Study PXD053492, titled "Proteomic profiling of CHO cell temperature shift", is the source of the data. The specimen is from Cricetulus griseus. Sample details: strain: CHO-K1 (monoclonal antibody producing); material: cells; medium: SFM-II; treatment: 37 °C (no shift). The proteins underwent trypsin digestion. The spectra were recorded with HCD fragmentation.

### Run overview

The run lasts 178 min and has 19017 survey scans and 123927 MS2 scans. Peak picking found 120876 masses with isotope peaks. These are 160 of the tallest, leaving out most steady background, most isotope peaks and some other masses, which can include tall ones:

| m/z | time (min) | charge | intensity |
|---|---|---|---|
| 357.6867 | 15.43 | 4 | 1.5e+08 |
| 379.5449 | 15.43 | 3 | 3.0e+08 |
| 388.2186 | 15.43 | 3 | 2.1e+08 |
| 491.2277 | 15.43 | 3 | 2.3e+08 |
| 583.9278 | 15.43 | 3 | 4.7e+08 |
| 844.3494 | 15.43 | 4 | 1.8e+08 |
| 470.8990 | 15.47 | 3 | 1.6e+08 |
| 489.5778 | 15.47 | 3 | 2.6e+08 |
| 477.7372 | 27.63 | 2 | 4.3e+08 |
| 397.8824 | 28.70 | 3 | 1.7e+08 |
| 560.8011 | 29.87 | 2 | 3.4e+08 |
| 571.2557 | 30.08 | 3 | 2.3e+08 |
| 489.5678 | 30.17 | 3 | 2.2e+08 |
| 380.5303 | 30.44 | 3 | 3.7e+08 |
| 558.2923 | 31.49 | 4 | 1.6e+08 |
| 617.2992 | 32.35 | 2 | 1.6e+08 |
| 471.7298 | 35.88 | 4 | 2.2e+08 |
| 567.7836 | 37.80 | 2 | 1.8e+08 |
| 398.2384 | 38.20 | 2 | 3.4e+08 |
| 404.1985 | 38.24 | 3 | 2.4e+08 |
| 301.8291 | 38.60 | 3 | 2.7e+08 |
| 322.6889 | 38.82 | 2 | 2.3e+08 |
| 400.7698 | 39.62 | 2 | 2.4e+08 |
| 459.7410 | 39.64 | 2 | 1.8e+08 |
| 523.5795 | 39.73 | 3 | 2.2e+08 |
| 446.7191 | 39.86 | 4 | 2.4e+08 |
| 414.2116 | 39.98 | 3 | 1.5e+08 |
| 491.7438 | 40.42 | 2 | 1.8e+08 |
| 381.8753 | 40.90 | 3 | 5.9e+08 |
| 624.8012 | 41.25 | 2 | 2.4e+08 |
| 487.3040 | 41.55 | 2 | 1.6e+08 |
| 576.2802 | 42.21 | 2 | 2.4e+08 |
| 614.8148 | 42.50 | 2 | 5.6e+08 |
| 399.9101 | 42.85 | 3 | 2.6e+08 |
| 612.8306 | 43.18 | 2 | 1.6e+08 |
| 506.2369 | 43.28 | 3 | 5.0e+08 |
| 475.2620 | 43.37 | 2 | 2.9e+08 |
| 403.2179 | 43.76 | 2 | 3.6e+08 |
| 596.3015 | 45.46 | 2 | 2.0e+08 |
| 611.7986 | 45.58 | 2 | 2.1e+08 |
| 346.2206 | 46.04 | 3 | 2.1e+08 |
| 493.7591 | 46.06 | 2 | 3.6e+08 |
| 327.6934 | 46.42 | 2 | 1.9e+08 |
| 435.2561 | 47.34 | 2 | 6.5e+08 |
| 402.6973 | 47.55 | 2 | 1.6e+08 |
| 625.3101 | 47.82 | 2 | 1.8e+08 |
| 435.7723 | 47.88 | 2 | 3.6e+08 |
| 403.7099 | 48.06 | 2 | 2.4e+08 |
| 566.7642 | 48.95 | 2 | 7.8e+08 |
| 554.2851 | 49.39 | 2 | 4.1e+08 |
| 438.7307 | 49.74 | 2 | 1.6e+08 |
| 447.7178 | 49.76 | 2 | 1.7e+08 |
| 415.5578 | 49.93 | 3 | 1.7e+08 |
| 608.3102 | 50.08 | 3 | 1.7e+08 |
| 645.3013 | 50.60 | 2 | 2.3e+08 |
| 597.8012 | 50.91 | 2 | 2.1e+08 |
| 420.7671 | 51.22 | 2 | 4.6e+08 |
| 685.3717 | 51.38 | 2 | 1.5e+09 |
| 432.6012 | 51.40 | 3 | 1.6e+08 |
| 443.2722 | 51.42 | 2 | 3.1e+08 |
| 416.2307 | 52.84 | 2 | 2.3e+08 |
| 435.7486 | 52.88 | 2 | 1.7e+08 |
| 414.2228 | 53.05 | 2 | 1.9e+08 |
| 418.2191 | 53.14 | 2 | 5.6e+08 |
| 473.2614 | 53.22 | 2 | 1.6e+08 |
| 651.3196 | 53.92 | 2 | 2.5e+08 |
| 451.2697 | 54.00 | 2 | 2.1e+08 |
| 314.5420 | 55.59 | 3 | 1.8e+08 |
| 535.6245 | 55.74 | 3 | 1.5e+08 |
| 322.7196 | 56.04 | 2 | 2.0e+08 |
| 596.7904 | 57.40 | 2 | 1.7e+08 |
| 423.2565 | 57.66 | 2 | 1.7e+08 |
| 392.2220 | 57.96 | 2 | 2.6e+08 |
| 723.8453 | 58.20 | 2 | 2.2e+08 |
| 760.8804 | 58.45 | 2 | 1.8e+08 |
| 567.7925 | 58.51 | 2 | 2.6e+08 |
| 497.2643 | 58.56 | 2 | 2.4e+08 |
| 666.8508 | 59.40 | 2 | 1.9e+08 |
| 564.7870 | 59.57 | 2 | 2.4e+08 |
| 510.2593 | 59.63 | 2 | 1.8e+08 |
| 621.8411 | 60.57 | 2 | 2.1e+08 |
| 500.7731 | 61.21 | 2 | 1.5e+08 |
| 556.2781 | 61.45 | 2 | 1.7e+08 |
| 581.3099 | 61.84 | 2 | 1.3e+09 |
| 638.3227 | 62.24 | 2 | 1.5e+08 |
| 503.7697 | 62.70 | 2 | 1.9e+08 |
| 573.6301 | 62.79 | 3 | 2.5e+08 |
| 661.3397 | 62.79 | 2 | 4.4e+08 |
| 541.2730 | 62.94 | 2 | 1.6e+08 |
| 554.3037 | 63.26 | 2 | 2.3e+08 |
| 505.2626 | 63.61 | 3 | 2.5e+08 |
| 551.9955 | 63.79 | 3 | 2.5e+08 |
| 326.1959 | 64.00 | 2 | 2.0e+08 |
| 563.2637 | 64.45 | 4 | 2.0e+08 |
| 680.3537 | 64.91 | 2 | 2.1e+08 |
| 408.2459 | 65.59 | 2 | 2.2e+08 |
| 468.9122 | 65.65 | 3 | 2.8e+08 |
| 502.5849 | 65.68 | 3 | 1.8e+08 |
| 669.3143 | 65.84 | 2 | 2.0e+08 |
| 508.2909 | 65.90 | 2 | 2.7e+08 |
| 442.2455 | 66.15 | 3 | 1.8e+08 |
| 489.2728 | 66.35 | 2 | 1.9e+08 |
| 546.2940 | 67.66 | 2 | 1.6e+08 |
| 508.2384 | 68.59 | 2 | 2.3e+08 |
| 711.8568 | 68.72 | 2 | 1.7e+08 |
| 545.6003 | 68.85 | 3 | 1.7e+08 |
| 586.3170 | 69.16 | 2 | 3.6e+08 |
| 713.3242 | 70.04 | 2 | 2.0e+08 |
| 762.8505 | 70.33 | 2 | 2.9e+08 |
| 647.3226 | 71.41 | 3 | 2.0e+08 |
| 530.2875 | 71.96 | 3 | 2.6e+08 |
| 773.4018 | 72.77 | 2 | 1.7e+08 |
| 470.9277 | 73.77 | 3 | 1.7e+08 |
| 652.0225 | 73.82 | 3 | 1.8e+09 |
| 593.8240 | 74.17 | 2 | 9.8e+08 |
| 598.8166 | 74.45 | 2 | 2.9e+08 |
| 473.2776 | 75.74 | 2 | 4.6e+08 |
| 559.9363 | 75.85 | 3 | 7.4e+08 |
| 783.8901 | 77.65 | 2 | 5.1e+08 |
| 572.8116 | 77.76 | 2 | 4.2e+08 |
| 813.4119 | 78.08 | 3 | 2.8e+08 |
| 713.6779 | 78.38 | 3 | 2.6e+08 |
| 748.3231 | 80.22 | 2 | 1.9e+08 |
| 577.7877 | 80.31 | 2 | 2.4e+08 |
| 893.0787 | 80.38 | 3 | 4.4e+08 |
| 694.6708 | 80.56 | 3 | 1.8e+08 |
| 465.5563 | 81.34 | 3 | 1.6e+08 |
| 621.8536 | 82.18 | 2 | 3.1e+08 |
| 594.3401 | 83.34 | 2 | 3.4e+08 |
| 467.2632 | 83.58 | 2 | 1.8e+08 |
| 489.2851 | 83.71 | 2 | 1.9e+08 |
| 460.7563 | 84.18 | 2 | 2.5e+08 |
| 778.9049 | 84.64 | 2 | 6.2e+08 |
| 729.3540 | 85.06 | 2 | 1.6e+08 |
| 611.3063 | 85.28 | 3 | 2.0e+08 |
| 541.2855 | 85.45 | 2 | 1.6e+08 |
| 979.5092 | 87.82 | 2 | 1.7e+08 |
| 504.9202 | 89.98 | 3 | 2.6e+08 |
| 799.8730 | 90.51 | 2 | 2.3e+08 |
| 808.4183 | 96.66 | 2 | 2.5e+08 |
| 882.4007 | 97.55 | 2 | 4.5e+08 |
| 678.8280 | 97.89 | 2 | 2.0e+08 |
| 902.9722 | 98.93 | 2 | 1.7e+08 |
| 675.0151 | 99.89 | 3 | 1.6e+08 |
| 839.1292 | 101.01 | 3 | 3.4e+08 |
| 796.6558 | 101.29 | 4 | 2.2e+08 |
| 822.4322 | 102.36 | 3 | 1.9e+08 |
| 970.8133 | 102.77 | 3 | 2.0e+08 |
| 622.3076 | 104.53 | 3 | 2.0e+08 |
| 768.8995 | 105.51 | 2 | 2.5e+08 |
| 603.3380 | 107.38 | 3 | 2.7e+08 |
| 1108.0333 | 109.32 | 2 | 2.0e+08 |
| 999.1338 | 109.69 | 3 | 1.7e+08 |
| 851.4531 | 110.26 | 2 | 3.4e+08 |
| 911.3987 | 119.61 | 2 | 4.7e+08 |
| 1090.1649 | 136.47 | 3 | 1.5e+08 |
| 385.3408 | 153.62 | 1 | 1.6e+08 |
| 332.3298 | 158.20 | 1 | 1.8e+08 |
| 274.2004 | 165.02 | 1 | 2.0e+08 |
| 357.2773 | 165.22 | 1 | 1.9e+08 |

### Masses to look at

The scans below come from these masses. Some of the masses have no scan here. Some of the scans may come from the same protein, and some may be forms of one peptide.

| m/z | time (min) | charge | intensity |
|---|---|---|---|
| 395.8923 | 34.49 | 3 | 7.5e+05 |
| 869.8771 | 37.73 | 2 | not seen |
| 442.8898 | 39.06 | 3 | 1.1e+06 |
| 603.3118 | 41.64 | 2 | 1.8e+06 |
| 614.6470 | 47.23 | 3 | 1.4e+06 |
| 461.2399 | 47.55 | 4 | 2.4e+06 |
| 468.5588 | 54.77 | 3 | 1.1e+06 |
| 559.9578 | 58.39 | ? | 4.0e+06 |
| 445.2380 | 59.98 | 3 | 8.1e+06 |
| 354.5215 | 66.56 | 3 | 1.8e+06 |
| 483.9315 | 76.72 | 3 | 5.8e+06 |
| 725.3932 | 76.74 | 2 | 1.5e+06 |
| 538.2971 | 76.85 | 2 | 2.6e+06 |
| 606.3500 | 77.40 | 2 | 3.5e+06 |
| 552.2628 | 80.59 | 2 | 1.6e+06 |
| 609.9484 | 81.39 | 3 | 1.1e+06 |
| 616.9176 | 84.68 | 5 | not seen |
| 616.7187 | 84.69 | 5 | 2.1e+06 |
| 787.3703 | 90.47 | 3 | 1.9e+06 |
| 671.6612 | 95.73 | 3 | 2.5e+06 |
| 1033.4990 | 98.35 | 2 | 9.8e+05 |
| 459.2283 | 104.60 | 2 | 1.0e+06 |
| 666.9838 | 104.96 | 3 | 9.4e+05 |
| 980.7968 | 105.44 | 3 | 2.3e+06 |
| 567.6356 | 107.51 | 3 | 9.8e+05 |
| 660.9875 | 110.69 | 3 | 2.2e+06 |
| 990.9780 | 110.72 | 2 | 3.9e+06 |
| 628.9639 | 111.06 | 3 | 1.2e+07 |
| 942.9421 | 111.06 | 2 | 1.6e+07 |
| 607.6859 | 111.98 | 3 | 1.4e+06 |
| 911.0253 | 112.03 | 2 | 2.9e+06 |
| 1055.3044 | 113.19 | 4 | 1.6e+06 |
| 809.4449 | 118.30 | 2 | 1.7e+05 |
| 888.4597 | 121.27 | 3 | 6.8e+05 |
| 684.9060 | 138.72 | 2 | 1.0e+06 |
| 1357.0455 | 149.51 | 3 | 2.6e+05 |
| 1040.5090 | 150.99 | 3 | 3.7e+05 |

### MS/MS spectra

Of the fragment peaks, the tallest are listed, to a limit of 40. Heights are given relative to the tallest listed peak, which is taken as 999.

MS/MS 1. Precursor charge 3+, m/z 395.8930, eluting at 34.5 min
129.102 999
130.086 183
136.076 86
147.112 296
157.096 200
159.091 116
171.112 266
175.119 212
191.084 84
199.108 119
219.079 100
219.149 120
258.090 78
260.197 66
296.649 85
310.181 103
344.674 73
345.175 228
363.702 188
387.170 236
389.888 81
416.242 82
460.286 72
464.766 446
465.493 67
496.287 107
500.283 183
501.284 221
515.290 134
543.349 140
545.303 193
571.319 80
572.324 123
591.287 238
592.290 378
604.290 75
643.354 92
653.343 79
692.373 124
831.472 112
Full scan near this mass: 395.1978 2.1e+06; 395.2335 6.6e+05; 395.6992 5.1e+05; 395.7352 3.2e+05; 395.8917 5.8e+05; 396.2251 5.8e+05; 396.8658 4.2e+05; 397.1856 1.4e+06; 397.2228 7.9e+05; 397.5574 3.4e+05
Best hit: GVTPC[+57.0215]KPSVIK (high)
Annotated peaks: 129.102 a2, 130.086 y1-NH3, 147.112 y1, 157.096 b2, 260.197 y2, 310.181 y8^3, 389.888 parent-H2O^3, 416.242 y7^2, 464.766 y8^2, 515.290 y9^2, 543.349 y5, 831.472 y7

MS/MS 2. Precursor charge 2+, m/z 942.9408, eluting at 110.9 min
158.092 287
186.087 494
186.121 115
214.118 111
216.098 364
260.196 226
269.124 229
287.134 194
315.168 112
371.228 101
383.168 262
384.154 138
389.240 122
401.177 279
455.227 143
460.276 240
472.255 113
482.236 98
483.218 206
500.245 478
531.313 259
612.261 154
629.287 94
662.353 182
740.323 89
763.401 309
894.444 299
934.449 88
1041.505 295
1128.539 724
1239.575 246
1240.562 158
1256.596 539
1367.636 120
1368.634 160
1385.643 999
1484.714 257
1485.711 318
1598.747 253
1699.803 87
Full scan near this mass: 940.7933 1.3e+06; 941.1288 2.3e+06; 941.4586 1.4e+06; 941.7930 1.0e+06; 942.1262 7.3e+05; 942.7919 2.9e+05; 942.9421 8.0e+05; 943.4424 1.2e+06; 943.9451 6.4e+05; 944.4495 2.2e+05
Best hit: NATNVEQSFMTMAAEIK (high)
Annotated peaks: 158.092 a2, 186.087 b2, 214.118 NV internal, 216.098 TN internal, 260.196 y2, 269.124 b3-H2O, 287.134 b3, 315.168 TNV internal, 371.228 y3-H2O, 383.168 b4-H2O, 384.154 b4-NH3, 389.240 y3, 401.177 b4, 460.276 y4, 482.236 b5-H2O, 483.218 b5-NH3, 500.245 b5, 531.313 y5, 612.261 b6-NH3, 629.287 b6, 662.353 y6, 740.323 b7-NH3, 763.401 y7, 894.444 y8, 1041.505 y9, 1128.539 y10, 1239.575 y11-NH3, 1256.596 y11, 1367.636 y12-H2O, 1368.634 y12-H2O M+1, 1385.643 y12, 1484.714 y13, 1485.711 y13 M+1, 1598.747 y14, 1699.803 y15

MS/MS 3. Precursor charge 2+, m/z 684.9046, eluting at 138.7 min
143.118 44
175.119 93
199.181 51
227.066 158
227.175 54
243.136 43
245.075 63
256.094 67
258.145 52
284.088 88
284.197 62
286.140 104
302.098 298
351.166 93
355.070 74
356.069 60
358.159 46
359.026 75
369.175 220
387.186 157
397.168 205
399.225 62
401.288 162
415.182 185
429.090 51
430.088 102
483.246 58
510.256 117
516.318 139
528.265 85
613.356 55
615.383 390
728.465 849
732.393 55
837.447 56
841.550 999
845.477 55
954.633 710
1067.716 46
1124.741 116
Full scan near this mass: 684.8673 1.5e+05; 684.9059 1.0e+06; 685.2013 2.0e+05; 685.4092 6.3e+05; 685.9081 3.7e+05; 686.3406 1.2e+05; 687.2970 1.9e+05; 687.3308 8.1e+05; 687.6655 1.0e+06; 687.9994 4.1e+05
Best hit: EDGLLLLVDLIR (high)
Annotated peaks: 175.119 y1, 199.181 LL-CO internal, 227.066 b2-H2O, 227.175 LL internal, 245.075 b2, 284.088 b3-H2O, 284.197 GLL internal, 286.140 DGL internal, 302.098 b3, 387.186 a4, 397.168 b4-H2O, 399.225 DGLL internal, 401.288 y3, 415.182 b4, 510.256 b5-H2O, 516.318 y4, 528.265 b5, 615.383 y5, 728.465 y6, 841.550 y7, 954.633 y8, 1067.716 y9, 1124.741 y10

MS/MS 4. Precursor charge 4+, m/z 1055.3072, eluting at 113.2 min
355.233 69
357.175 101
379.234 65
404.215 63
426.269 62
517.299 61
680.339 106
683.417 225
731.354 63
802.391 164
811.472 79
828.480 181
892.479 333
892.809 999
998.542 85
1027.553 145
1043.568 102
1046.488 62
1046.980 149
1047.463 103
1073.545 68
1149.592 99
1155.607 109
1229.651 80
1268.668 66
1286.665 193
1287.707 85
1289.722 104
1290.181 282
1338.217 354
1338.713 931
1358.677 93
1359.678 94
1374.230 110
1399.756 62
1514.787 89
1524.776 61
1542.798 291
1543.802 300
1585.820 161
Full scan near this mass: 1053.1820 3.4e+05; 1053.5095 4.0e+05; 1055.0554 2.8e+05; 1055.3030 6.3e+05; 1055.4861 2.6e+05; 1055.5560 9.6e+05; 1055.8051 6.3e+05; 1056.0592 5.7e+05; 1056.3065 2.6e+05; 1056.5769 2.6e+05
Best hit: INELTGIKESDTGLAPPALWDLAADKQTLQSEQPLQVAR with an M+1 precursor (very low) or INELTGIKESDTGLAPPALWDLAADKQ[+0.9840]TLQSEQPLQVAR (very low)
Deamidation and a 13C precursor both add about 1 Da.
Annotated peaks for the leading candidate: 357.175 b3, 379.234 LAPP internal, 680.339 PPALWD internal, 683.417 y6, 811.472 y7, 892.479 y24^3, 892.809 y24^3 M+1, 998.542 b9, 1027.553 y9, 1155.607 y10, 1287.707 y36^3, 1338.217 y24^2, 1338.713 y24^2 M+1, 1358.677 b13, 1359.678 b13 M+1, 1524.776 b15-H2O, 1542.798 b15, 1543.802 b15 M+1

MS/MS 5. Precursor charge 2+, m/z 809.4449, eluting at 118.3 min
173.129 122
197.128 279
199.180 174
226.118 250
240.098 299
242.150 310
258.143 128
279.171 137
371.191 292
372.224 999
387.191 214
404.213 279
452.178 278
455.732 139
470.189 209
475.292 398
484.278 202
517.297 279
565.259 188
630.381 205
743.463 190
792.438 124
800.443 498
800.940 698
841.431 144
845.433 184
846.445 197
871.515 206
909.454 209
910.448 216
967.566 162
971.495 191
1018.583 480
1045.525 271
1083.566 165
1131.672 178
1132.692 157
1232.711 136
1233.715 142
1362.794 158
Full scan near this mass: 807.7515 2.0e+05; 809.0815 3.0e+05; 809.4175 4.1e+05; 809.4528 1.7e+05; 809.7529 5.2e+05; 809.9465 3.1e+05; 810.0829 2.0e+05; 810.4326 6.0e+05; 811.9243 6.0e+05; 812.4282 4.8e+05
Best hit: QQETLFQLLIQEK (high)
Annotated peaks: 240.098 b2-NH3, 242.150 QL internal, 258.143 y2-H2O, 371.191 IQE internal, 387.191 y3-NH3, 404.213 y3, 470.189 b4-NH3, 484.278 LIQE internal, 517.297 y4, 630.381 y5, 743.463 y6, 800.443 parent-H2O^2, 800.940 parent-NH3^2, 871.515 y7, 971.495 b8-NH3, 1018.583 y8, 1083.566 b9-H2O, 1131.672 y9, 1232.711 y10, 1233.715 y10 M+1

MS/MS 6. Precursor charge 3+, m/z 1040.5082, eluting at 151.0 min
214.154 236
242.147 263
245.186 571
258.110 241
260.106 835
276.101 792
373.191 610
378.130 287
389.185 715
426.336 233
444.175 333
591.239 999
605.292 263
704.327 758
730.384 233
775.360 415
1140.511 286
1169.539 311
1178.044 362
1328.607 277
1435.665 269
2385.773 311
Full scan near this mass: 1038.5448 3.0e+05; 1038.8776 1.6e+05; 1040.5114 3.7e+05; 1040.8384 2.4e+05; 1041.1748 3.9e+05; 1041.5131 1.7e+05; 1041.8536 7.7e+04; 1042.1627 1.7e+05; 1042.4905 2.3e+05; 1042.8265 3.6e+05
Best hit: no peptide assigned

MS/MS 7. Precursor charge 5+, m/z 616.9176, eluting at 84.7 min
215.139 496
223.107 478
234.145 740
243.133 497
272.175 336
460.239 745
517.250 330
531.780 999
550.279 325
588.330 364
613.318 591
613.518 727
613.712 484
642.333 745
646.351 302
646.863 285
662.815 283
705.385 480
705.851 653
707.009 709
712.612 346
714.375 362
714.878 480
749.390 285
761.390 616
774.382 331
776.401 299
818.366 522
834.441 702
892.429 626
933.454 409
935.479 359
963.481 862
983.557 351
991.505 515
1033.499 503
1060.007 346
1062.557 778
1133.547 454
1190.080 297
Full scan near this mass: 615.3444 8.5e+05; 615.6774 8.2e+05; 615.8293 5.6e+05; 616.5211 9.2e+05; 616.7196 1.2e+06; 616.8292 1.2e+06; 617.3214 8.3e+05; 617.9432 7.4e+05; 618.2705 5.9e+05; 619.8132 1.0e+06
Best hit: DRKPLQEEDVAEIQ[+0.9840]HAEEFLIKPESK with an M+1 precursor (medium)
Annotated peaks: 234.145 y2, 272.175 y7^3, 460.239 y4, 588.330 y5, 613.318 parent-NH3^5, 613.518 parent-NH3^5 M+1, 613.712 parent-NH3^5 M+2, 705.385 y12-H2O^2, 705.851 b12^2, 707.009 b18^3, 714.375 y12^2, 714.878 y12^2 M+1, 935.479 y16^2, 1060.007 b18^2, 1133.547 b19^2, 1190.080 b20^2

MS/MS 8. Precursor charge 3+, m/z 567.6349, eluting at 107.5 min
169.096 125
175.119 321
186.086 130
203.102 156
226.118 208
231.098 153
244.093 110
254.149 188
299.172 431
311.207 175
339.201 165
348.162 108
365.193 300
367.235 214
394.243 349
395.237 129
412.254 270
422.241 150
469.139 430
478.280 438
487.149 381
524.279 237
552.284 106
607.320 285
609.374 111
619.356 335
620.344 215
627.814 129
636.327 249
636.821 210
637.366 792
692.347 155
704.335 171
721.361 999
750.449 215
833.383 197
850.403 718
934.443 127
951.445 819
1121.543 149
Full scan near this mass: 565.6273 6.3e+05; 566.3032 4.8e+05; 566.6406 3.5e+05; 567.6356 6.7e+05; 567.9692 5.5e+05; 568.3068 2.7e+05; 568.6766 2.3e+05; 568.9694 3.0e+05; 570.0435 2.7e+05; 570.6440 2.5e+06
Best hit: QGIIPAGLTENELW[+3.9949]R (fairly high)
Annotated peaks: 169.096 PA internal, 175.119 y1, 186.086 b2, 203.102 TE-CO internal, 226.118 PAG internal, 231.098 TE internal, 244.093 EN internal, 299.172 b3, 339.201 IPAG internal, 348.162 y2-NH3, 365.193 y2, 394.243 b4-H2O, 412.254 b4, 478.280 y3, 552.284 y9-H2O^2, 607.320 y4, 609.374 a7, 619.356 b7-H2O, 620.344 b7-NH3, 636.327 y11-H2O^2, 636.821 y11-NH3^2, 637.366 b7, 704.335 y5-NH3, 721.361 y5, 750.449 b8, 833.383 y6-NH3, 850.403 y6, 951.445 y7, 1121.543 y9

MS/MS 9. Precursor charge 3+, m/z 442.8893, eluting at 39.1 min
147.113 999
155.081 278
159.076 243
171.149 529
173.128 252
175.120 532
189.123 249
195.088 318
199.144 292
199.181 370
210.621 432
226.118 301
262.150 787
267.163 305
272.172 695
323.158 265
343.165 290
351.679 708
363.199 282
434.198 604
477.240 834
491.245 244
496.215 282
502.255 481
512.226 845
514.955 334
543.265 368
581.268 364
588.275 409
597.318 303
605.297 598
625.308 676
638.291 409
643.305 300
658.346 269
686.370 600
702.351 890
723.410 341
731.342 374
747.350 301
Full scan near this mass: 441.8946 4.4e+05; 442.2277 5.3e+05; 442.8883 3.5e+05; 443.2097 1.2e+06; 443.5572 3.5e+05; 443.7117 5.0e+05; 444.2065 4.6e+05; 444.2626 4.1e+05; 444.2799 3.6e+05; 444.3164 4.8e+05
Best hit: GHLGM[+15.9949]LPQNSTR (high)
Annotated peaks: 175.120 y1, 195.088 b2, 343.165 y6-NH3^2, 351.679 y6^2, 363.199 y3, 477.240 y4, 512.226 b5, 588.275 y5-NH3, 597.318 a6, 605.297 y5, 625.308 b6, 702.351 y6

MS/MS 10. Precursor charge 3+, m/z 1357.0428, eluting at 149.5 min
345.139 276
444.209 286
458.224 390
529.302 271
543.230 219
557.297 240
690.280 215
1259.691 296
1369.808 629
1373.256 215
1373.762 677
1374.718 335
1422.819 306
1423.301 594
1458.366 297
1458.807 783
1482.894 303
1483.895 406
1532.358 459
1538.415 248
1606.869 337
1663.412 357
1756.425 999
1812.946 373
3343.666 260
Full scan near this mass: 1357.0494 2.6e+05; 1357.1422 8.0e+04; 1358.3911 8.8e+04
Best hit: VTDQLGEDFFAVDLEAFLQ[+0.9840]EFGLLPEKEVLVLTSVR with an M+1 precursor (fairly high)
Annotated peaks: 345.139 TDQ internal, 444.209 b4, 458.224 TDQL internal, 529.302 a5, 557.297 b5, 1259.691 y22^2, 1369.808 y12, 1373.762 y24^2, 1423.301 y25^2, 1458.807 y26^2, 1482.894 y13, 1483.895 y13 M+1, 1532.358 y27^2, 1663.412 y29^2, 1756.425 y31^2, 1812.946 y32^2

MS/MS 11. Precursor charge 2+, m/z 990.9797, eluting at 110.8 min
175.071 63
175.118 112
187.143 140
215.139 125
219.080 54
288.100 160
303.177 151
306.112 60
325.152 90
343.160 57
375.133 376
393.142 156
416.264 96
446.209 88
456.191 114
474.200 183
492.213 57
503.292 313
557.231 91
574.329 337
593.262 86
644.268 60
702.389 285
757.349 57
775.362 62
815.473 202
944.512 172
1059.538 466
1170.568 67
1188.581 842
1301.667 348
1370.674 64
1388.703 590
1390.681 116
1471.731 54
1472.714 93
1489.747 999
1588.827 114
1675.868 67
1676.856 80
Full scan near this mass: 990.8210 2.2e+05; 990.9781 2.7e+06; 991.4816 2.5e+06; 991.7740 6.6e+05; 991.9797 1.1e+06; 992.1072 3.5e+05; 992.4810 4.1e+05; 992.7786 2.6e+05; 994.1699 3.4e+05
Best hit: SSMSVTSLEDELQASIQR (high)
Annotated peaks: 175.071 b2, 175.118 y1, 219.080 SM internal, 288.100 b3-H2O, 303.177 y2, 306.112 b3, 375.133 b4-H2O, 393.142 b4, 416.264 y3, 474.200 b5-H2O, 492.213 b5, 503.292 y4, 574.329 y5, 593.262 b6, 702.389 y6, 775.362 b8-H2O, 815.473 y7, 944.512 y8, 1059.538 y9, 1170.568 y10-H2O, 1188.581 y10, 1301.667 y11, 1370.674 y12-H2O, 1388.703 y12, 1471.731 y13-H2O, 1472.714 y13-NH3, 1489.747 y13, 1588.827 y14, 1675.868 y15

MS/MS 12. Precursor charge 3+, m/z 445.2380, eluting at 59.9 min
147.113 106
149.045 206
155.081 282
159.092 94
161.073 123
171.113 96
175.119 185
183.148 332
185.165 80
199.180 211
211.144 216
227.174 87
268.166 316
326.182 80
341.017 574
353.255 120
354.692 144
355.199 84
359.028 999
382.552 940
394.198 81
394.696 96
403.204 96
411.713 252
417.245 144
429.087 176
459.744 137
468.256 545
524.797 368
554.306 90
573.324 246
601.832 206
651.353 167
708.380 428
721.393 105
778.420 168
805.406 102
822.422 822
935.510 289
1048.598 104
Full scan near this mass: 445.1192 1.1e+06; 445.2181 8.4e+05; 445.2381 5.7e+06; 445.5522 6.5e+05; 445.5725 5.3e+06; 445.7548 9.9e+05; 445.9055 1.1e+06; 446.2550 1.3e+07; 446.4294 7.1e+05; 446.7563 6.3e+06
Best hit: MGPLINGPHLER (high)
Annotated peaks: 155.081 GP internal, 161.073 a2, 175.119 y1, 183.148 PL-CO internal, 199.180 LI-CO internal, 211.144 PL internal, 227.174 LI internal, 268.166 GPL internal, 326.182 y5^2, 354.692 y6^2, 382.552 y10^3, 403.204 y7-NH3^2, 411.713 y7^2, 417.245 y3, 459.744 y8-NH3^2, 468.256 y8^2, 524.797 y9^2, 554.306 y4, 573.324 y10^2, 601.832 y11^2, 651.353 y5, 708.380 y6, 822.422 y7, 935.510 y8, 1048.598 y9

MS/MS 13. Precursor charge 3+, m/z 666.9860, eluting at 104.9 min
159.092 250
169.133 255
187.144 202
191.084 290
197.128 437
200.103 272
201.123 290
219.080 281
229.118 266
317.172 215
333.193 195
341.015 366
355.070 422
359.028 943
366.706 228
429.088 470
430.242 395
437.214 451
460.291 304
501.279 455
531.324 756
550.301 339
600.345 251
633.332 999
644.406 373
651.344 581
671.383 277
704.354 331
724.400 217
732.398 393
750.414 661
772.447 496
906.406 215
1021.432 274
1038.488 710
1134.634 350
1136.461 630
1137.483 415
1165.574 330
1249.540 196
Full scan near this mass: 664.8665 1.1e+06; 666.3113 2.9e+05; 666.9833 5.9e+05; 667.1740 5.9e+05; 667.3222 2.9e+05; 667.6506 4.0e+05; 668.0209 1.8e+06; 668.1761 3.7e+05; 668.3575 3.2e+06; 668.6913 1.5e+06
Best hit: HGEIITVLDDSDANWWK (high)
Annotated peaks: 159.092 imm. W, 317.172 b6-H2O^2, 333.193 y2, 366.706 b7-H2O^2, 437.214 b4, 550.301 b5, 633.332 b6-H2O, 651.344 b6, 704.354 y5, 732.398 b7-H2O, 750.414 b7, 906.406 y7, 1021.432 y8, 1136.461 y9, 1249.540 y10

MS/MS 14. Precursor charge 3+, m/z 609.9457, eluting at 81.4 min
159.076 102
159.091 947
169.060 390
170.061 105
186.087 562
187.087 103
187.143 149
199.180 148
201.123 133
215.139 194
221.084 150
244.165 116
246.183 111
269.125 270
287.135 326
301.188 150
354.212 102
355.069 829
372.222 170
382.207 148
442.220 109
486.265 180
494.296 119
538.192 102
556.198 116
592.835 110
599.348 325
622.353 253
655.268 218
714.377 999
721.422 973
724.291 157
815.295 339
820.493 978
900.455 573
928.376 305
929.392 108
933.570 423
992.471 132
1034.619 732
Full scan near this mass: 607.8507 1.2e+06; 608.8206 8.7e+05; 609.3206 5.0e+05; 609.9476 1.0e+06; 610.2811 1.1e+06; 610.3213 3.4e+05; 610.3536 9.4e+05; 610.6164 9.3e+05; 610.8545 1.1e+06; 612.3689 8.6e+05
Best hit: SDDHTVC[+57.0215]LWDINAGPK (high)
Annotated peaks: 159.091 imm. W, 244.165 y2, 301.188 y3, 354.212 y4-H2O, 372.222 y4, 442.220 y8-NH3^2, 486.265 y5, 538.192 b5-H2O, 556.198 b5, 599.348 y6, 655.268 b6, 714.377 y7, 815.295 b7, 900.455 y8, 928.376 b8

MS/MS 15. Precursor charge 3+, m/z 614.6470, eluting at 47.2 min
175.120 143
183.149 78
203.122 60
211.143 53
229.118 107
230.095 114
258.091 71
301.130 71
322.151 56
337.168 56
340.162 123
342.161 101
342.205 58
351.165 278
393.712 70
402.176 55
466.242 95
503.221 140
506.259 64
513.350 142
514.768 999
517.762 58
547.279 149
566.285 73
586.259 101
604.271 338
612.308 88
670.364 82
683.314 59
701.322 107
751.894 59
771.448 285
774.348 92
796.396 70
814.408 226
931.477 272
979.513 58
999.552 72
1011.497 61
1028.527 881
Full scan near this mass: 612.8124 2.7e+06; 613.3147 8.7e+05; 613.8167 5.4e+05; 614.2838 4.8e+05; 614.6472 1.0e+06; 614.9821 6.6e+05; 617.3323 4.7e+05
Best hit: TTHYTPIPC[+57.0215]GSNPLKR (high)
Annotated peaks: 175.120 y1, 183.149 PI-CO internal, 211.143 PI internal, 230.095 PC[+57.0215]-CO internal, 258.091 PC[+57.0215] internal, 301.130 HY internal, 322.151 b3-H2O, 340.162 b3, 342.161 b6-H2O^2, 351.165 b6^2, 402.176 THY internal, 466.242 y8^2, 503.221 b4, 506.259 y9-NH3^2, 513.350 y4, 514.768 y9^2, 547.279 y14^3, 586.259 b5-H2O, 604.271 b5, 670.364 y12^2, 683.314 b6-H2O, 701.322 b6, 751.894 y13^2, 771.448 y7, 796.396 b7-H2O, 814.408 b7, 931.477 y8, 1011.497 y9-NH3, 1028.527 y9

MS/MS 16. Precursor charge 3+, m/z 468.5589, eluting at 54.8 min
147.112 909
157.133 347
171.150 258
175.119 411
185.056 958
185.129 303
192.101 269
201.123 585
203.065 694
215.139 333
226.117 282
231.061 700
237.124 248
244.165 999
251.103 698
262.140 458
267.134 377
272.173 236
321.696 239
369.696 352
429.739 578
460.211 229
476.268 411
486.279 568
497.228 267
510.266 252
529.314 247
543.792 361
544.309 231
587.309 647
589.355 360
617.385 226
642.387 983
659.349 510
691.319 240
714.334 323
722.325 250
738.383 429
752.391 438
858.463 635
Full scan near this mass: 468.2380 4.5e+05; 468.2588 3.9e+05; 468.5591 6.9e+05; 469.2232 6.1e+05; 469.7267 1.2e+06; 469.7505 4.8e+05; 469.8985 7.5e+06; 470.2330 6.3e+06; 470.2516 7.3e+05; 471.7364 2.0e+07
Best hit: DDSDLSELEKPR (high)
Annotated peaks: 175.119 y1, 203.065 a2, 231.061 b2, 272.173 y2, 321.696 y5^2, 429.739 y7^2, 486.279 y8^2, 529.314 y4, 543.792 y9^2, 587.309 y10^2, 642.387 y5, 858.463 y7

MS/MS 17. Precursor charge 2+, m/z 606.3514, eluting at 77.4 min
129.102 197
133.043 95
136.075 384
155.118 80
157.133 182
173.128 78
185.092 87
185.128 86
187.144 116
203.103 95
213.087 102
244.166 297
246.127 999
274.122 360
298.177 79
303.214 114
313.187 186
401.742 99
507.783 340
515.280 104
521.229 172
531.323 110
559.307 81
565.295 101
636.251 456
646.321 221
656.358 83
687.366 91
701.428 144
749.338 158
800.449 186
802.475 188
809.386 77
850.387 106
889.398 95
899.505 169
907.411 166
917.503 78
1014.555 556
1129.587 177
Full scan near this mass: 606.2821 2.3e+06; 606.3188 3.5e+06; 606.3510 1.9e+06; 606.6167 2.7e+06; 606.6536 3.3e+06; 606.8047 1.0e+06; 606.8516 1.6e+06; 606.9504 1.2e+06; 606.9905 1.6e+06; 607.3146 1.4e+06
Best hit: ALQVLQSIDPK (high)
Annotated peaks: 129.102 y1-H2O, 157.133 a2, 185.128 b2, 244.166 y2, 313.187 b3, 559.307 y5, 687.366 y6, 800.449 y7
Another precursor seems to contribute: KGTDIMYTGTIDC[+57.0215]WR [z=3] - 515.280 b5, 521.229 y3, 636.251 y4, 646.321 b6, 749.338 y5, 809.386 b7, 850.387 y6, 907.411 y7

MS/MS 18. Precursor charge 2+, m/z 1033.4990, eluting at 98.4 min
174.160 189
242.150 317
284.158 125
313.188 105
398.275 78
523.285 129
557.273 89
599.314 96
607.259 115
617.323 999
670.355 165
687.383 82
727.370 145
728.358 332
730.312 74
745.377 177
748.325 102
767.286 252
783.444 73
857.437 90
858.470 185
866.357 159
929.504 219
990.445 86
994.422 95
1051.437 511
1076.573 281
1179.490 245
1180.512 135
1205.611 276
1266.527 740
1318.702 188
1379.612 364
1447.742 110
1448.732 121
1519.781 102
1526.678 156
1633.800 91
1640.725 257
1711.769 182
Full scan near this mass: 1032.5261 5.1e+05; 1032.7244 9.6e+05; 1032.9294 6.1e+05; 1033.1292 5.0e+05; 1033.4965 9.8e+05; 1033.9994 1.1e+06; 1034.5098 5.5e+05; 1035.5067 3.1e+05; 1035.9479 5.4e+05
Best hit: GALLANFLSQGQVC[+57.0215]C[+57.0215]NGTR (high)
Annotated peaks: 242.150 b3, 523.285 b6-NH3, 607.259 y5, 670.355 b7-NH3, 687.383 b7, 767.286 y6, 783.444 b8-NH3, 866.357 y7, 994.422 y8, 1051.437 y9, 1179.490 y10, 1266.527 y11, 1379.612 y12, 1526.678 y13, 1640.725 y14, 1711.769 y15
Another precursor seems to contribute: VTTMDAELEFAIQPNTTGK [z=2] - 617.323 y6, 745.377 y7, 858.470 y8, 929.504 y9, 990.445 b9, 1076.573 y10, 1205.611 y11, 1318.702 y12, 1447.742 y13, 1633.800 y15

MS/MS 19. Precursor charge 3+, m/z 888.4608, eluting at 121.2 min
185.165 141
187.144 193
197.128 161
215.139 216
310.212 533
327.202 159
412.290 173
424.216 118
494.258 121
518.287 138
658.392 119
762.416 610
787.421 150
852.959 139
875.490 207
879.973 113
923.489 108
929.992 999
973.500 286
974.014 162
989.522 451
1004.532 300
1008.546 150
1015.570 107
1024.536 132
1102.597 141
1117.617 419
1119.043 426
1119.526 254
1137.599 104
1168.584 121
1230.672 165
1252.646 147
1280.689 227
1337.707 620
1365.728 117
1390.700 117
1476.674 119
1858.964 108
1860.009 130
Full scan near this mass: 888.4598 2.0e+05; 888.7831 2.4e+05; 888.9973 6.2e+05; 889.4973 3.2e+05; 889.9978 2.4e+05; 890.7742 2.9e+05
Best hit: LTLVCSTSPGPLELDLTGDLESFKK (fairly high)
Annotated peaks: 187.144 a2, 197.128 b2-H2O, 215.139 b2, 310.212 b3-H2O, 494.258 PGPLE internal, 852.959 y15^2, 923.489 y8, 929.992 y17^2, 973.500 y18^2, 1024.536 y9, 1119.043 y21^2, 1137.599 y10, 1168.584 y22^2, 1252.646 y11, 1365.728 y12, 1858.964 y17

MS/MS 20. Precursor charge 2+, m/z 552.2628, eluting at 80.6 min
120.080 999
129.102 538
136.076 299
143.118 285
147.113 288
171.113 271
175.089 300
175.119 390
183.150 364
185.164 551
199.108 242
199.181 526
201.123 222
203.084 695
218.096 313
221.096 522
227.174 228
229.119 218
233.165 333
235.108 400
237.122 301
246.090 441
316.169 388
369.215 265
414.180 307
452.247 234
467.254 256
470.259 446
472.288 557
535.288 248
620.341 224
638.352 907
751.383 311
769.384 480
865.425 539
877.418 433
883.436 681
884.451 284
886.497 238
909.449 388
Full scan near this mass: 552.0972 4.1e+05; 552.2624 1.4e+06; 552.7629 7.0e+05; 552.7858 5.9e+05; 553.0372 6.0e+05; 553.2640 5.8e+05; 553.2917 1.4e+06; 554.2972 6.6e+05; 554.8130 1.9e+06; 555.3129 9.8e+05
Best hit: TPIGTPAMNMA (high)
Annotated peaks: 171.113 a2, 199.108 b2, 203.084 y2-H2O, 221.096 y2, 369.215 b4, 414.180 PAMN internal, 452.247 b5-H2O, 470.259 b5, 620.341 b7-H2O, 638.352 b7, 751.383 b8-H2O, 865.425 b9-H2O, 883.436 b9

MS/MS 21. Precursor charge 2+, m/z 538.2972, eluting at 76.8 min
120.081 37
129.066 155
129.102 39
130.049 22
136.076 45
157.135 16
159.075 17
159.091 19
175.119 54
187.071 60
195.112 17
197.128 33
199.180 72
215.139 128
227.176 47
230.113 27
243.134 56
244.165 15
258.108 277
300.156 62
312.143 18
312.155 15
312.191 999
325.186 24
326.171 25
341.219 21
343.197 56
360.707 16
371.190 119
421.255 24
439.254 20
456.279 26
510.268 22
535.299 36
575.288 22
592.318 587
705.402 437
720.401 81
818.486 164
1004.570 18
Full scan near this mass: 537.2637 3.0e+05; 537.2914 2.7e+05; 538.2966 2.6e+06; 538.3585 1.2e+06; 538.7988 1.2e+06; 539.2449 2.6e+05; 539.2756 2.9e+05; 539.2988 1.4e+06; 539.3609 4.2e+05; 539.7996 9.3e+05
Best hit: AGELIGNFVR (high)
Annotated peaks: 120.081 imm. F, 129.066 b2, 159.075 GE-CO internal, 175.119 y1, 187.071 GE internal, 199.180 LI-CO internal, 215.139 EL-CO internal, 227.176 LI internal, 230.113 a3, 243.134 EL internal, 258.108 b3, 300.156 GEL internal, 343.197 a4, 371.190 b4, 421.255 y3, 535.299 y4, 575.288 y5-NH3, 592.318 y5, 705.402 y6, 818.486 y7

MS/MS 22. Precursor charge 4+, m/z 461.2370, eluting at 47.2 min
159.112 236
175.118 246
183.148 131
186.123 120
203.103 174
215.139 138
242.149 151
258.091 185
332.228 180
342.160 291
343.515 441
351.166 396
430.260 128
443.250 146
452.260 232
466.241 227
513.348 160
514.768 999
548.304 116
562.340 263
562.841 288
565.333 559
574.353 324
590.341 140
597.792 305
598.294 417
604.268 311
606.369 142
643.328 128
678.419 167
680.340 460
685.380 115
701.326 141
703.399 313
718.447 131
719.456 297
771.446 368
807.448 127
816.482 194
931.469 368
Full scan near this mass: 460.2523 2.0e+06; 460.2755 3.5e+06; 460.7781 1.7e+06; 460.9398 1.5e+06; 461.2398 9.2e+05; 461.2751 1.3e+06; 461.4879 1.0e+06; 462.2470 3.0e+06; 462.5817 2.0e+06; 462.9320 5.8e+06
Same neutral mass as scan 15, in a different charge state and at about the same time. Recurring here: that scan's b6, b6^2, y1, y4, y7, y8, y8^2 and y9^2.
Best hit: TTHYTPIPC[+57.0215]GSNPLKR (high)
Annotated peaks: 175.118 y1, 203.103 b2, 258.091 PC[+57.0215] internal, 342.160 b6-H2O^2, 343.515 y9^3, 351.166 b6^2, 466.241 y8^2, 513.348 y4, 514.768 y9^2, 604.268 b5, 701.326 b6, 771.446 y7, 931.469 y8
Another precursor seems to contribute: KEPPLLELEGKK [z=3] - 332.228 y3, 565.333 b5, 574.353 y5, 678.419 b6, 703.399 y6, 816.482 y7

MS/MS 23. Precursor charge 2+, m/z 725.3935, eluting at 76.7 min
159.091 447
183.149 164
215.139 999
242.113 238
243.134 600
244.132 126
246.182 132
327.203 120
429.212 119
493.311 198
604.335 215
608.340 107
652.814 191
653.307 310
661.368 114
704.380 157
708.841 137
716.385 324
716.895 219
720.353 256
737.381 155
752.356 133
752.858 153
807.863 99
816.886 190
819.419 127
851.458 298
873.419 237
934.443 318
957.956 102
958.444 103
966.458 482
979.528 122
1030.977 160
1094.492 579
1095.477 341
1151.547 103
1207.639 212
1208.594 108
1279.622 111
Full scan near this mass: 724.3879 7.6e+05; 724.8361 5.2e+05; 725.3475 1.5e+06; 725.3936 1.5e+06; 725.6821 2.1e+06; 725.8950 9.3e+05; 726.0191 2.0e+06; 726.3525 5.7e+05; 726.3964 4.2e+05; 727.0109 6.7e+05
Best hit: EIIDKFTEEVVK (fairly high)
Annotated peaks: 215.139 a2, 243.134 b2, 246.182 y2, 604.335 y10^2, 704.380 y6, 716.385 parent-H2O^2, 716.895 parent-NH3^2, 851.458 y7, 979.528 y8, 1207.639 y10
Another precursor seems to contribute: IEWLESHQDADIEDFKAK [z=3] - 429.212 b3, 493.311 y4, 608.340 y5, 737.381 y6, 1279.622 y11

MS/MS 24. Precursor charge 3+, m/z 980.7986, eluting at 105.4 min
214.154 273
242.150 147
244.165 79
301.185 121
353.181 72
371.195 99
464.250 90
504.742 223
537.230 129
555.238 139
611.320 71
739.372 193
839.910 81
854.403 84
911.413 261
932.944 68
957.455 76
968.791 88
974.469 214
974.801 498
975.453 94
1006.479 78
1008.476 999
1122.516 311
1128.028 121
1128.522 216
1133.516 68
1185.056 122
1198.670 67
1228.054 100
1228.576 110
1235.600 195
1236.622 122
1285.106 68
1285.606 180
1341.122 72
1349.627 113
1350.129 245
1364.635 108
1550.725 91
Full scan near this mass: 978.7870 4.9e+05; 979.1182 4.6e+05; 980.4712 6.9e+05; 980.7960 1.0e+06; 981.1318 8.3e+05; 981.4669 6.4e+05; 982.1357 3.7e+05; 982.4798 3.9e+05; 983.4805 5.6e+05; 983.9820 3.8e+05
Best hit: QLENSLNEFGEKWELNPGDGAFYGPK with an M+1 precursor (fairly high)
Annotated peaks: 214.154 a2, 242.150 b2, 244.165 y2, 301.185 y3, 353.181 b3-H2O, 371.195 b3, 464.250 y4, 504.742 y10^2, 555.238 b5-NH3, 611.320 y5, 739.372 y7, 839.910 y15^2, 854.403 y8, 911.413 y9, 932.944 y17^2, 957.455 b16-H2O^2, 974.469 parent-H2O^3, 974.801 parent-NH3^3, 1006.479 y18^2, 1008.476 y10, 1122.516 y11, 1128.028 y20^2, 1128.522 y20^2 M+1, 1235.600 y12, 1285.106 y23^2, 1285.606 y23^2 M+1, 1341.122 y24-NH3^2, 1349.627 y24^2, 1350.129 y24^2 M+1, 1364.635 y13, 1550.725 y14

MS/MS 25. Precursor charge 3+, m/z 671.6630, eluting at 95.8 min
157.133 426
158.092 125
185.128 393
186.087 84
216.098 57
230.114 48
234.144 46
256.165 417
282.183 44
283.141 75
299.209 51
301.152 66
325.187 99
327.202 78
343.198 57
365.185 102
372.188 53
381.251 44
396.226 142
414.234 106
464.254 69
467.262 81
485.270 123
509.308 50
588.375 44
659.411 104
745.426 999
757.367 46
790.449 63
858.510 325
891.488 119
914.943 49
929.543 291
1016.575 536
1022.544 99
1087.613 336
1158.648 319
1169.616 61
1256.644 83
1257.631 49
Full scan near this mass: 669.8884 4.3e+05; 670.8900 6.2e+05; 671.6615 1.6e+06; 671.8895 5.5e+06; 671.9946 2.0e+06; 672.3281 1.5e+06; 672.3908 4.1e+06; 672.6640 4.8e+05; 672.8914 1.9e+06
Relative to scan 2, the neutral mass is about 128.10 Da heavier. The peaks in common include scan 2's b2. Shifted by that mass: that scan's y4 to 588.375 (y5 here), y5 to 659.411 (y6 here), y6 to 790.449 (y7 here), y7 to 891.488 (y8 here), y8 to 1022.544 (y9 here).
Best hit: NATNVEQSFMTMAAEIKK (fairly high)
Annotated peaks: 158.092 a2, 186.087 b2, 588.375 y5, 659.411 y6, 757.367 y13^2, 790.449 y7, 891.488 y8, 1022.544 y9, 1169.616 y10, 1256.644 y11

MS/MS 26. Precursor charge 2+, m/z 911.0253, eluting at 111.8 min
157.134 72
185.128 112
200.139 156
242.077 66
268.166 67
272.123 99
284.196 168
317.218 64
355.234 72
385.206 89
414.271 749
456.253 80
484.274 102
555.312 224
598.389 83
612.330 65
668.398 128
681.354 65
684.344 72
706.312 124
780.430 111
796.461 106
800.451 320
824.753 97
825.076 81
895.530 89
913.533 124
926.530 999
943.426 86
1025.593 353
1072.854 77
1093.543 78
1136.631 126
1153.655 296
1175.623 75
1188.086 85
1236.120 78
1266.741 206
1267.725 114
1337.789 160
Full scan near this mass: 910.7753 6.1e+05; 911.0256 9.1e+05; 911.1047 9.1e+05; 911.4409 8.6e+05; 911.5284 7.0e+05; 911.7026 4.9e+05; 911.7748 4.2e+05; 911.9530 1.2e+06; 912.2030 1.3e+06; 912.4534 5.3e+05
Best hit: ALVAEALQVPQLAAEAVK (high)
Annotated peaks: 157.134 a2, 185.128 b2, 272.123 AEA internal, 284.196 b3, 317.218 y3, 355.234 b4, 385.206 AEAL internal, 484.274 b5, 555.312 b6, 668.398 b7, 796.461 b8, 895.530 b9, 926.530 y9, 1025.593 y10, 1136.631 y11-NH3, 1153.655 y11, 1266.741 y12, 1337.789 y13
Another precursor seems to contribute: GSDPSTNQRPPSEMADFLSDAIPGLK [z=3] - 414.271 y4, 598.389 y6, 800.451 y8, 913.533 y9, 943.426 b9, 1175.623 y11

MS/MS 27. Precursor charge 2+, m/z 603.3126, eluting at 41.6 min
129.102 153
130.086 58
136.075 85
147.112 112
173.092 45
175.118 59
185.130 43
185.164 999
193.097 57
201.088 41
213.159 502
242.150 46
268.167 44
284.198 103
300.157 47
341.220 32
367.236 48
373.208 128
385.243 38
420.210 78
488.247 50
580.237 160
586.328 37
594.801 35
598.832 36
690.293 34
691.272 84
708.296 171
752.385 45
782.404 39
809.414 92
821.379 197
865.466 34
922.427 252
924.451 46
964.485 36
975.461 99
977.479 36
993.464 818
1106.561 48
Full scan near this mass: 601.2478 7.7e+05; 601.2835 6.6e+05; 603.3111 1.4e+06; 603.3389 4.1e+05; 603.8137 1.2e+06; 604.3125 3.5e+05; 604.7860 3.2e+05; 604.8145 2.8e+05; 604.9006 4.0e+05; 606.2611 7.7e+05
Best hit: VIATLQC[+57.0215]SGEK (high)
Annotated peaks: 129.102 y1-H2O, 130.086 y1-NH3, 147.112 y1, 173.092 AT internal, 185.164 a2, 213.159 b2, 242.150 LQ internal, 284.198 b3, 367.236 b4-H2O, 385.243 b4, 420.210 y4, 580.237 y5, 594.801 parent-NH3^2, 691.272 y6-NH3, 708.296 y6, 821.379 y7, 922.427 y8, 975.461 y9-H2O, 993.464 y9

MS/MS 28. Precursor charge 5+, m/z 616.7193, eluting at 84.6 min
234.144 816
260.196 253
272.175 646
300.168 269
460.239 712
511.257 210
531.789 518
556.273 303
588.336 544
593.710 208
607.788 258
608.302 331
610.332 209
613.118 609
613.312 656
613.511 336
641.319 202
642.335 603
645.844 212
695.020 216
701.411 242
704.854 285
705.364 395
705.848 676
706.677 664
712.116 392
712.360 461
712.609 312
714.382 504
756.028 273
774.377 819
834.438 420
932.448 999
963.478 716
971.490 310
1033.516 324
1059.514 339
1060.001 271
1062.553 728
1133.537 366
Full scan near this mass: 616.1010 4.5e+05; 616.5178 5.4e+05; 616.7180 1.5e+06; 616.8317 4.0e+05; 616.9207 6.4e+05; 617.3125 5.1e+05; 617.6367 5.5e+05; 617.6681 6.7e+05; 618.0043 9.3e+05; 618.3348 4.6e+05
Best hit: DRKPLQEEDVAEIQHAEEFLIKPESK with an M+1 precursor (fairly high) or DRKPLQEEDVAEIQ[+0.9840]HAEEFLIKPESK (very low)
Deamidation and a 13C precursor both add about 1 Da.
Annotated peaks for the leading candidate: 234.144 y2, 272.175 y7^3, 460.239 y4, 556.273 b9^2, 588.336 y5, 610.332 y10^2, 613.118 parent-NH3^5, 641.319 b11^2, 645.844 y11^2, 695.020 y18^3, 701.411 y6, 705.364 y12-H2O^2, 705.848 b12^2, 706.677 b18^3, 714.382 y12^2, 1033.516 y18-NH3^2, 1059.514 b18^2

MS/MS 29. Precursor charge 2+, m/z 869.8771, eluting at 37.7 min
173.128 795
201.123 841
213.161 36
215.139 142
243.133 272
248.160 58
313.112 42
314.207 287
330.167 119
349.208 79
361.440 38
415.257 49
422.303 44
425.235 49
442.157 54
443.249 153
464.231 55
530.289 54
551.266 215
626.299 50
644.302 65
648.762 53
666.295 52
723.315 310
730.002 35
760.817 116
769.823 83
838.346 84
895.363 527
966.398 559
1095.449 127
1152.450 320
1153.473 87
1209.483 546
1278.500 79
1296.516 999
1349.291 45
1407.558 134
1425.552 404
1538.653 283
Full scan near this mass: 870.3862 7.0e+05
Best hit: TVLESGGEAGDGDSDTTK (high)
Annotated peaks: 173.128 a2, 201.123 b2, 213.161 VL internal, 215.139 LE-CO internal, 243.133 LE internal, 248.160 y2, 314.207 b3, 330.167 LES internal, 349.208 y3, 415.257 a4, 425.235 b4-H2O, 443.249 b4, 464.231 y4, 551.266 y5, 648.762 y14^2, 666.295 y6, 723.315 y7, 760.817 y16-H2O^2, 769.823 y16^2, 838.346 y8, 895.363 y9, 966.398 y10, 1095.449 y11, 1209.483 y13, 1278.500 y14-H2O, 1296.516 y14, 1407.558 y15-H2O, 1425.552 y15, 1538.653 y16

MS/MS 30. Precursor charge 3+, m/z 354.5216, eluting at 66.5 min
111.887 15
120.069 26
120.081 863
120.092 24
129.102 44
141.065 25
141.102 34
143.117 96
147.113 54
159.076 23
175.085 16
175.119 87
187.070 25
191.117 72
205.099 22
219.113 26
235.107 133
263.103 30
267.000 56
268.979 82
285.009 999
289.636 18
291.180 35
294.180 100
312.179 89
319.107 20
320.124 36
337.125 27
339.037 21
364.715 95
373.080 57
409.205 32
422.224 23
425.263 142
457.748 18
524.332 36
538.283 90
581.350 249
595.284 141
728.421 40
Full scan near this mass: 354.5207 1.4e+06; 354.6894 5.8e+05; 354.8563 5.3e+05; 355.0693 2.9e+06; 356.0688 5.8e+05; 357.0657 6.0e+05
Best hit: FADFGVLHR (high)
Annotated peaks: 120.081 imm. F, 159.076 AD-CO internal, 175.119 y1, 187.070 AD internal, 191.117 a2, 205.099 FG internal, 219.113 b2, 235.107 DF-CO internal, 263.103 DF internal, 291.180 y5^2, 312.179 y2, 320.124 DFG internal, 364.715 y6^2, 422.224 y7^2, 425.263 y3, 457.748 y8^2, 524.332 y4, 581.350 y5, 728.421 y6

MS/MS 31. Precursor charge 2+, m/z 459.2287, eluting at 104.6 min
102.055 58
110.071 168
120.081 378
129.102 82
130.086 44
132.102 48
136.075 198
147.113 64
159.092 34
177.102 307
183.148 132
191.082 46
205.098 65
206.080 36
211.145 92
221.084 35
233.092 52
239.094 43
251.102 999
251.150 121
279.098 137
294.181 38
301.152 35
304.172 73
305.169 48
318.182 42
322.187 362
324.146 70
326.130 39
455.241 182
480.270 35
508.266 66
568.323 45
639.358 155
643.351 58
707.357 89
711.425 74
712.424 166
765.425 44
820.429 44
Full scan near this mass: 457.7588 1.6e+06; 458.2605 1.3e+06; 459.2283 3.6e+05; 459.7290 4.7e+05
Best hit: DYALHWL (high)
Annotated peaks: 110.071 imm. H, 132.102 y1, 136.075 imm. Y, 159.092 imm. W, 251.102 a2, 251.150 LH internal, 279.098 b2, 318.182 y2, 322.187 ALH internal, 324.146 HW internal, 455.241 y3, 508.266 ALHW internal, 568.323 y4, 639.358 y5

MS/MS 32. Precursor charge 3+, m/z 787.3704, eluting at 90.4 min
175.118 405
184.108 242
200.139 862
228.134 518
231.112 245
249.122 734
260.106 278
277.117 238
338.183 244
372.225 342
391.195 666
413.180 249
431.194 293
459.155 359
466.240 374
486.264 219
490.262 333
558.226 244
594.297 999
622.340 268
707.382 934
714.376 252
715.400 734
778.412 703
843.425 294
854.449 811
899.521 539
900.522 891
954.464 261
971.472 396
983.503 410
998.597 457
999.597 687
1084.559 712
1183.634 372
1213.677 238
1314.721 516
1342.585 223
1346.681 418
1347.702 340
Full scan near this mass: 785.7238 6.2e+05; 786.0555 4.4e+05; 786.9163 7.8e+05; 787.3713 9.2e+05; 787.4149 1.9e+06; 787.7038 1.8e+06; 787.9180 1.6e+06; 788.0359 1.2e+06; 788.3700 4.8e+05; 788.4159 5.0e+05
Best hit: EFATVDKNLDDEEFLQQYR (high)
Annotated peaks: 175.118 y1, 249.122 a2, 277.117 b2, 338.183 y2, 431.194 b4-H2O, 466.240 y3, 594.297 y4, 707.382 y5, 854.449 y6, 1342.585 y10
Another precursor seems to contribute: NIYVLQELDNPGAK [z=2] - 228.134 b2, 372.225 y4, 391.195 b3, 486.264 y5, 490.262 b4, 714.376 y7, 971.472 y9, 1084.559 y10, 1183.634 y11

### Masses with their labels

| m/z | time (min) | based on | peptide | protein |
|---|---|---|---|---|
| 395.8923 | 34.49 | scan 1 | GVTPC[+57.0215]KPSVIK | Gnpat |
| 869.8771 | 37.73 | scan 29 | TVLESGGEAGDGDSDTTK | Dkc1 |
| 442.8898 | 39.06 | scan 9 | GHLGM[+15.9949]LPQNSTR | Ptrh2 |
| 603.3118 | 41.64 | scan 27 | VIATLQC[+57.0215]SGEK | Aldh9a1 |
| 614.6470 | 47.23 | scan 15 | TTHYTPIPC[+57.0215]GSNPLKR | Dkc1 |
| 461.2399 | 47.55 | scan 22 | TTHYTPIPC[+57.0215]GSNPLKR | Dkc1 |
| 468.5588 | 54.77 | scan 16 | DDSDLSELEKPR | a variant or close relative of Sister chromatid cohesion protein PDS5-like B (G3HM82) |
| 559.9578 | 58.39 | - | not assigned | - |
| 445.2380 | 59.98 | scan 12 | MGPLINGPHLER | Aldh9a1 |
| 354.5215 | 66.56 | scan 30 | FADFGVLHR | Tars3 |
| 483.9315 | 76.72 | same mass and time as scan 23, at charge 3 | EIIDKFTEEVVK | Aldh9a1 |
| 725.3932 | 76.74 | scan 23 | EIIDKFTEEVVK | Aldh9a1 |
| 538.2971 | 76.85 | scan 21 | AGELIGNFVR | Pdcl |
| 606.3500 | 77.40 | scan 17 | ALQVLQSIDPK | Stam2 |
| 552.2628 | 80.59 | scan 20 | TPIGTPAMNMA | Sf3b1 |
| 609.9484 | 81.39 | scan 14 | SDDHTVC[+57.0215]LWDINAGPK | Rbbp7 |
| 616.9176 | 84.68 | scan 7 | DRKPLQEEDVAEIQ[+0.9840]HAEEFLIKPESK with an M+1 precursor (uncertain) | Dkc1, if the peptide is right |
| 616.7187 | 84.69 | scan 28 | DRKPLQEEDVAEIQHAEEFLIKPESK with an M+1 precursor | Dkc1 |
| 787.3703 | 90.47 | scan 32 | EFATVDKNLDDEEFLQQYR | Pdcl |
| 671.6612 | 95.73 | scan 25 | NATNVEQSFMTMAAEIKK | Rab1a |
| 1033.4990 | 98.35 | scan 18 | GALLANFLSQGQVC[+57.0215]C[+57.0215]NGTR | Aldh9a1 |
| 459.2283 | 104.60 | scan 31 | DYALHWL | Rbbp7 |
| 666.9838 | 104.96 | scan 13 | HGEIITVLDDSDANWWK | Stam2 |
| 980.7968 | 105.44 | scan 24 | QLENSLNEFGEKWELNPGDGAFYGPK with an M+1 precursor | - |
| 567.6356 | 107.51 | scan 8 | QGIIPAGLTENELW[+3.9949]R | Sideroflexin-1 (A0A061ICT4) |
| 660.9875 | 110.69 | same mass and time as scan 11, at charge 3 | SSMSVTSLEDELQASIQR | Sideroflexin-1 (A0A061ICT4) |
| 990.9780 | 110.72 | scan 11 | SSMSVTSLEDELQASIQR | Sideroflexin-1 (A0A061ICT4) |
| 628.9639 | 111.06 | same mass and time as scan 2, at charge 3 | NATNVEQSFMTMAAEIK | Rab1a |
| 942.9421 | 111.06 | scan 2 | NATNVEQSFMTMAAEIK | Rab1a |
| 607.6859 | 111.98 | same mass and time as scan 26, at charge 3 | ALVAEALQVPQLAAEAVK | Dkc1 |
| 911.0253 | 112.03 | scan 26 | ALVAEALQVPQLAAEAVK | Dkc1 |
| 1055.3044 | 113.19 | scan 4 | INELTGIKESDTGLAPPALWDLAADKQTLQSEQPLQVAR with an M+1 precursor (only a guess) | Psmc2, if the peptide is right |
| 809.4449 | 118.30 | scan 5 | QQETLFQLLIQEK | Inositol polyphosphate 1-phosphatase (A0A9J7FBF3) |
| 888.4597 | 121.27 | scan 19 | LTLVCSTSPGPLELDLTGDLESFKK | Arhgdia |
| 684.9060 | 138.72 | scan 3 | EDGLLLLVDLIR | Polynucleotide 5'-hydroxyl-kinase NOL9 (A0A8C2QN95) |
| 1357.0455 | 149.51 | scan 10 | VTDQLGEDFFAVDLEAFLQ[+0.9840]EFGLLPEKEVLVLTSVR with an M+1 precursor | Pdcl |
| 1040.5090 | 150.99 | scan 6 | not assigned | - |

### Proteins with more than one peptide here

- Scans 2 and 25: 2 peptides of small monomeric GTPase (Rab1a, A0A3L7IMK5). These scans cover residues 157-174 of its 205 residues.
- Scans 8 and 11: 2 peptides of Sideroflexin-1 (H671_3g8534, A0A061ICT4). These scans cover residues 293-307 and 528-545 of its 559 residues.
- Scans 10, 21 and 32: 3 peptides of Phosducin-like (Pdcl, G3HLG7). These scans cover residues 123-141 and 241-286 of its 301 residues.
- Scans 12, 18, 23 and 27: 4 peptides of 4-trimethylaminobutyraldehyde dehydrogenase (Aldh9a1, A0A8C2N043). These scans cover residues 63-73, 299-317, 323-334 and 351-362 of its 521 residues.
- Scans 13 and 17: 2 peptides of Signal transducing adapter molecule 2 isoform X1 (Stam2, A0A9J7JU78). These scans cover residues 225-241 and 300-310 of its 523 residues.
- Scans 14 and 31: 2 peptides of Histone-binding protein RBBP7 isoform X2 (Rbbp7, A0A8C2LNG1). These scans cover residues 59-65 and 196-211 of its 425 residues.
- Scans 15, 22, 26, 28 and 29: 4 peptides of H/ACA ribonucleoprotein complex subunit DKC1 (Dkc1, G3HV92). These scans cover residues 18-43, 66-81, 426-443 and 481-498 of its 513 residues. Scan 7 may belong here too.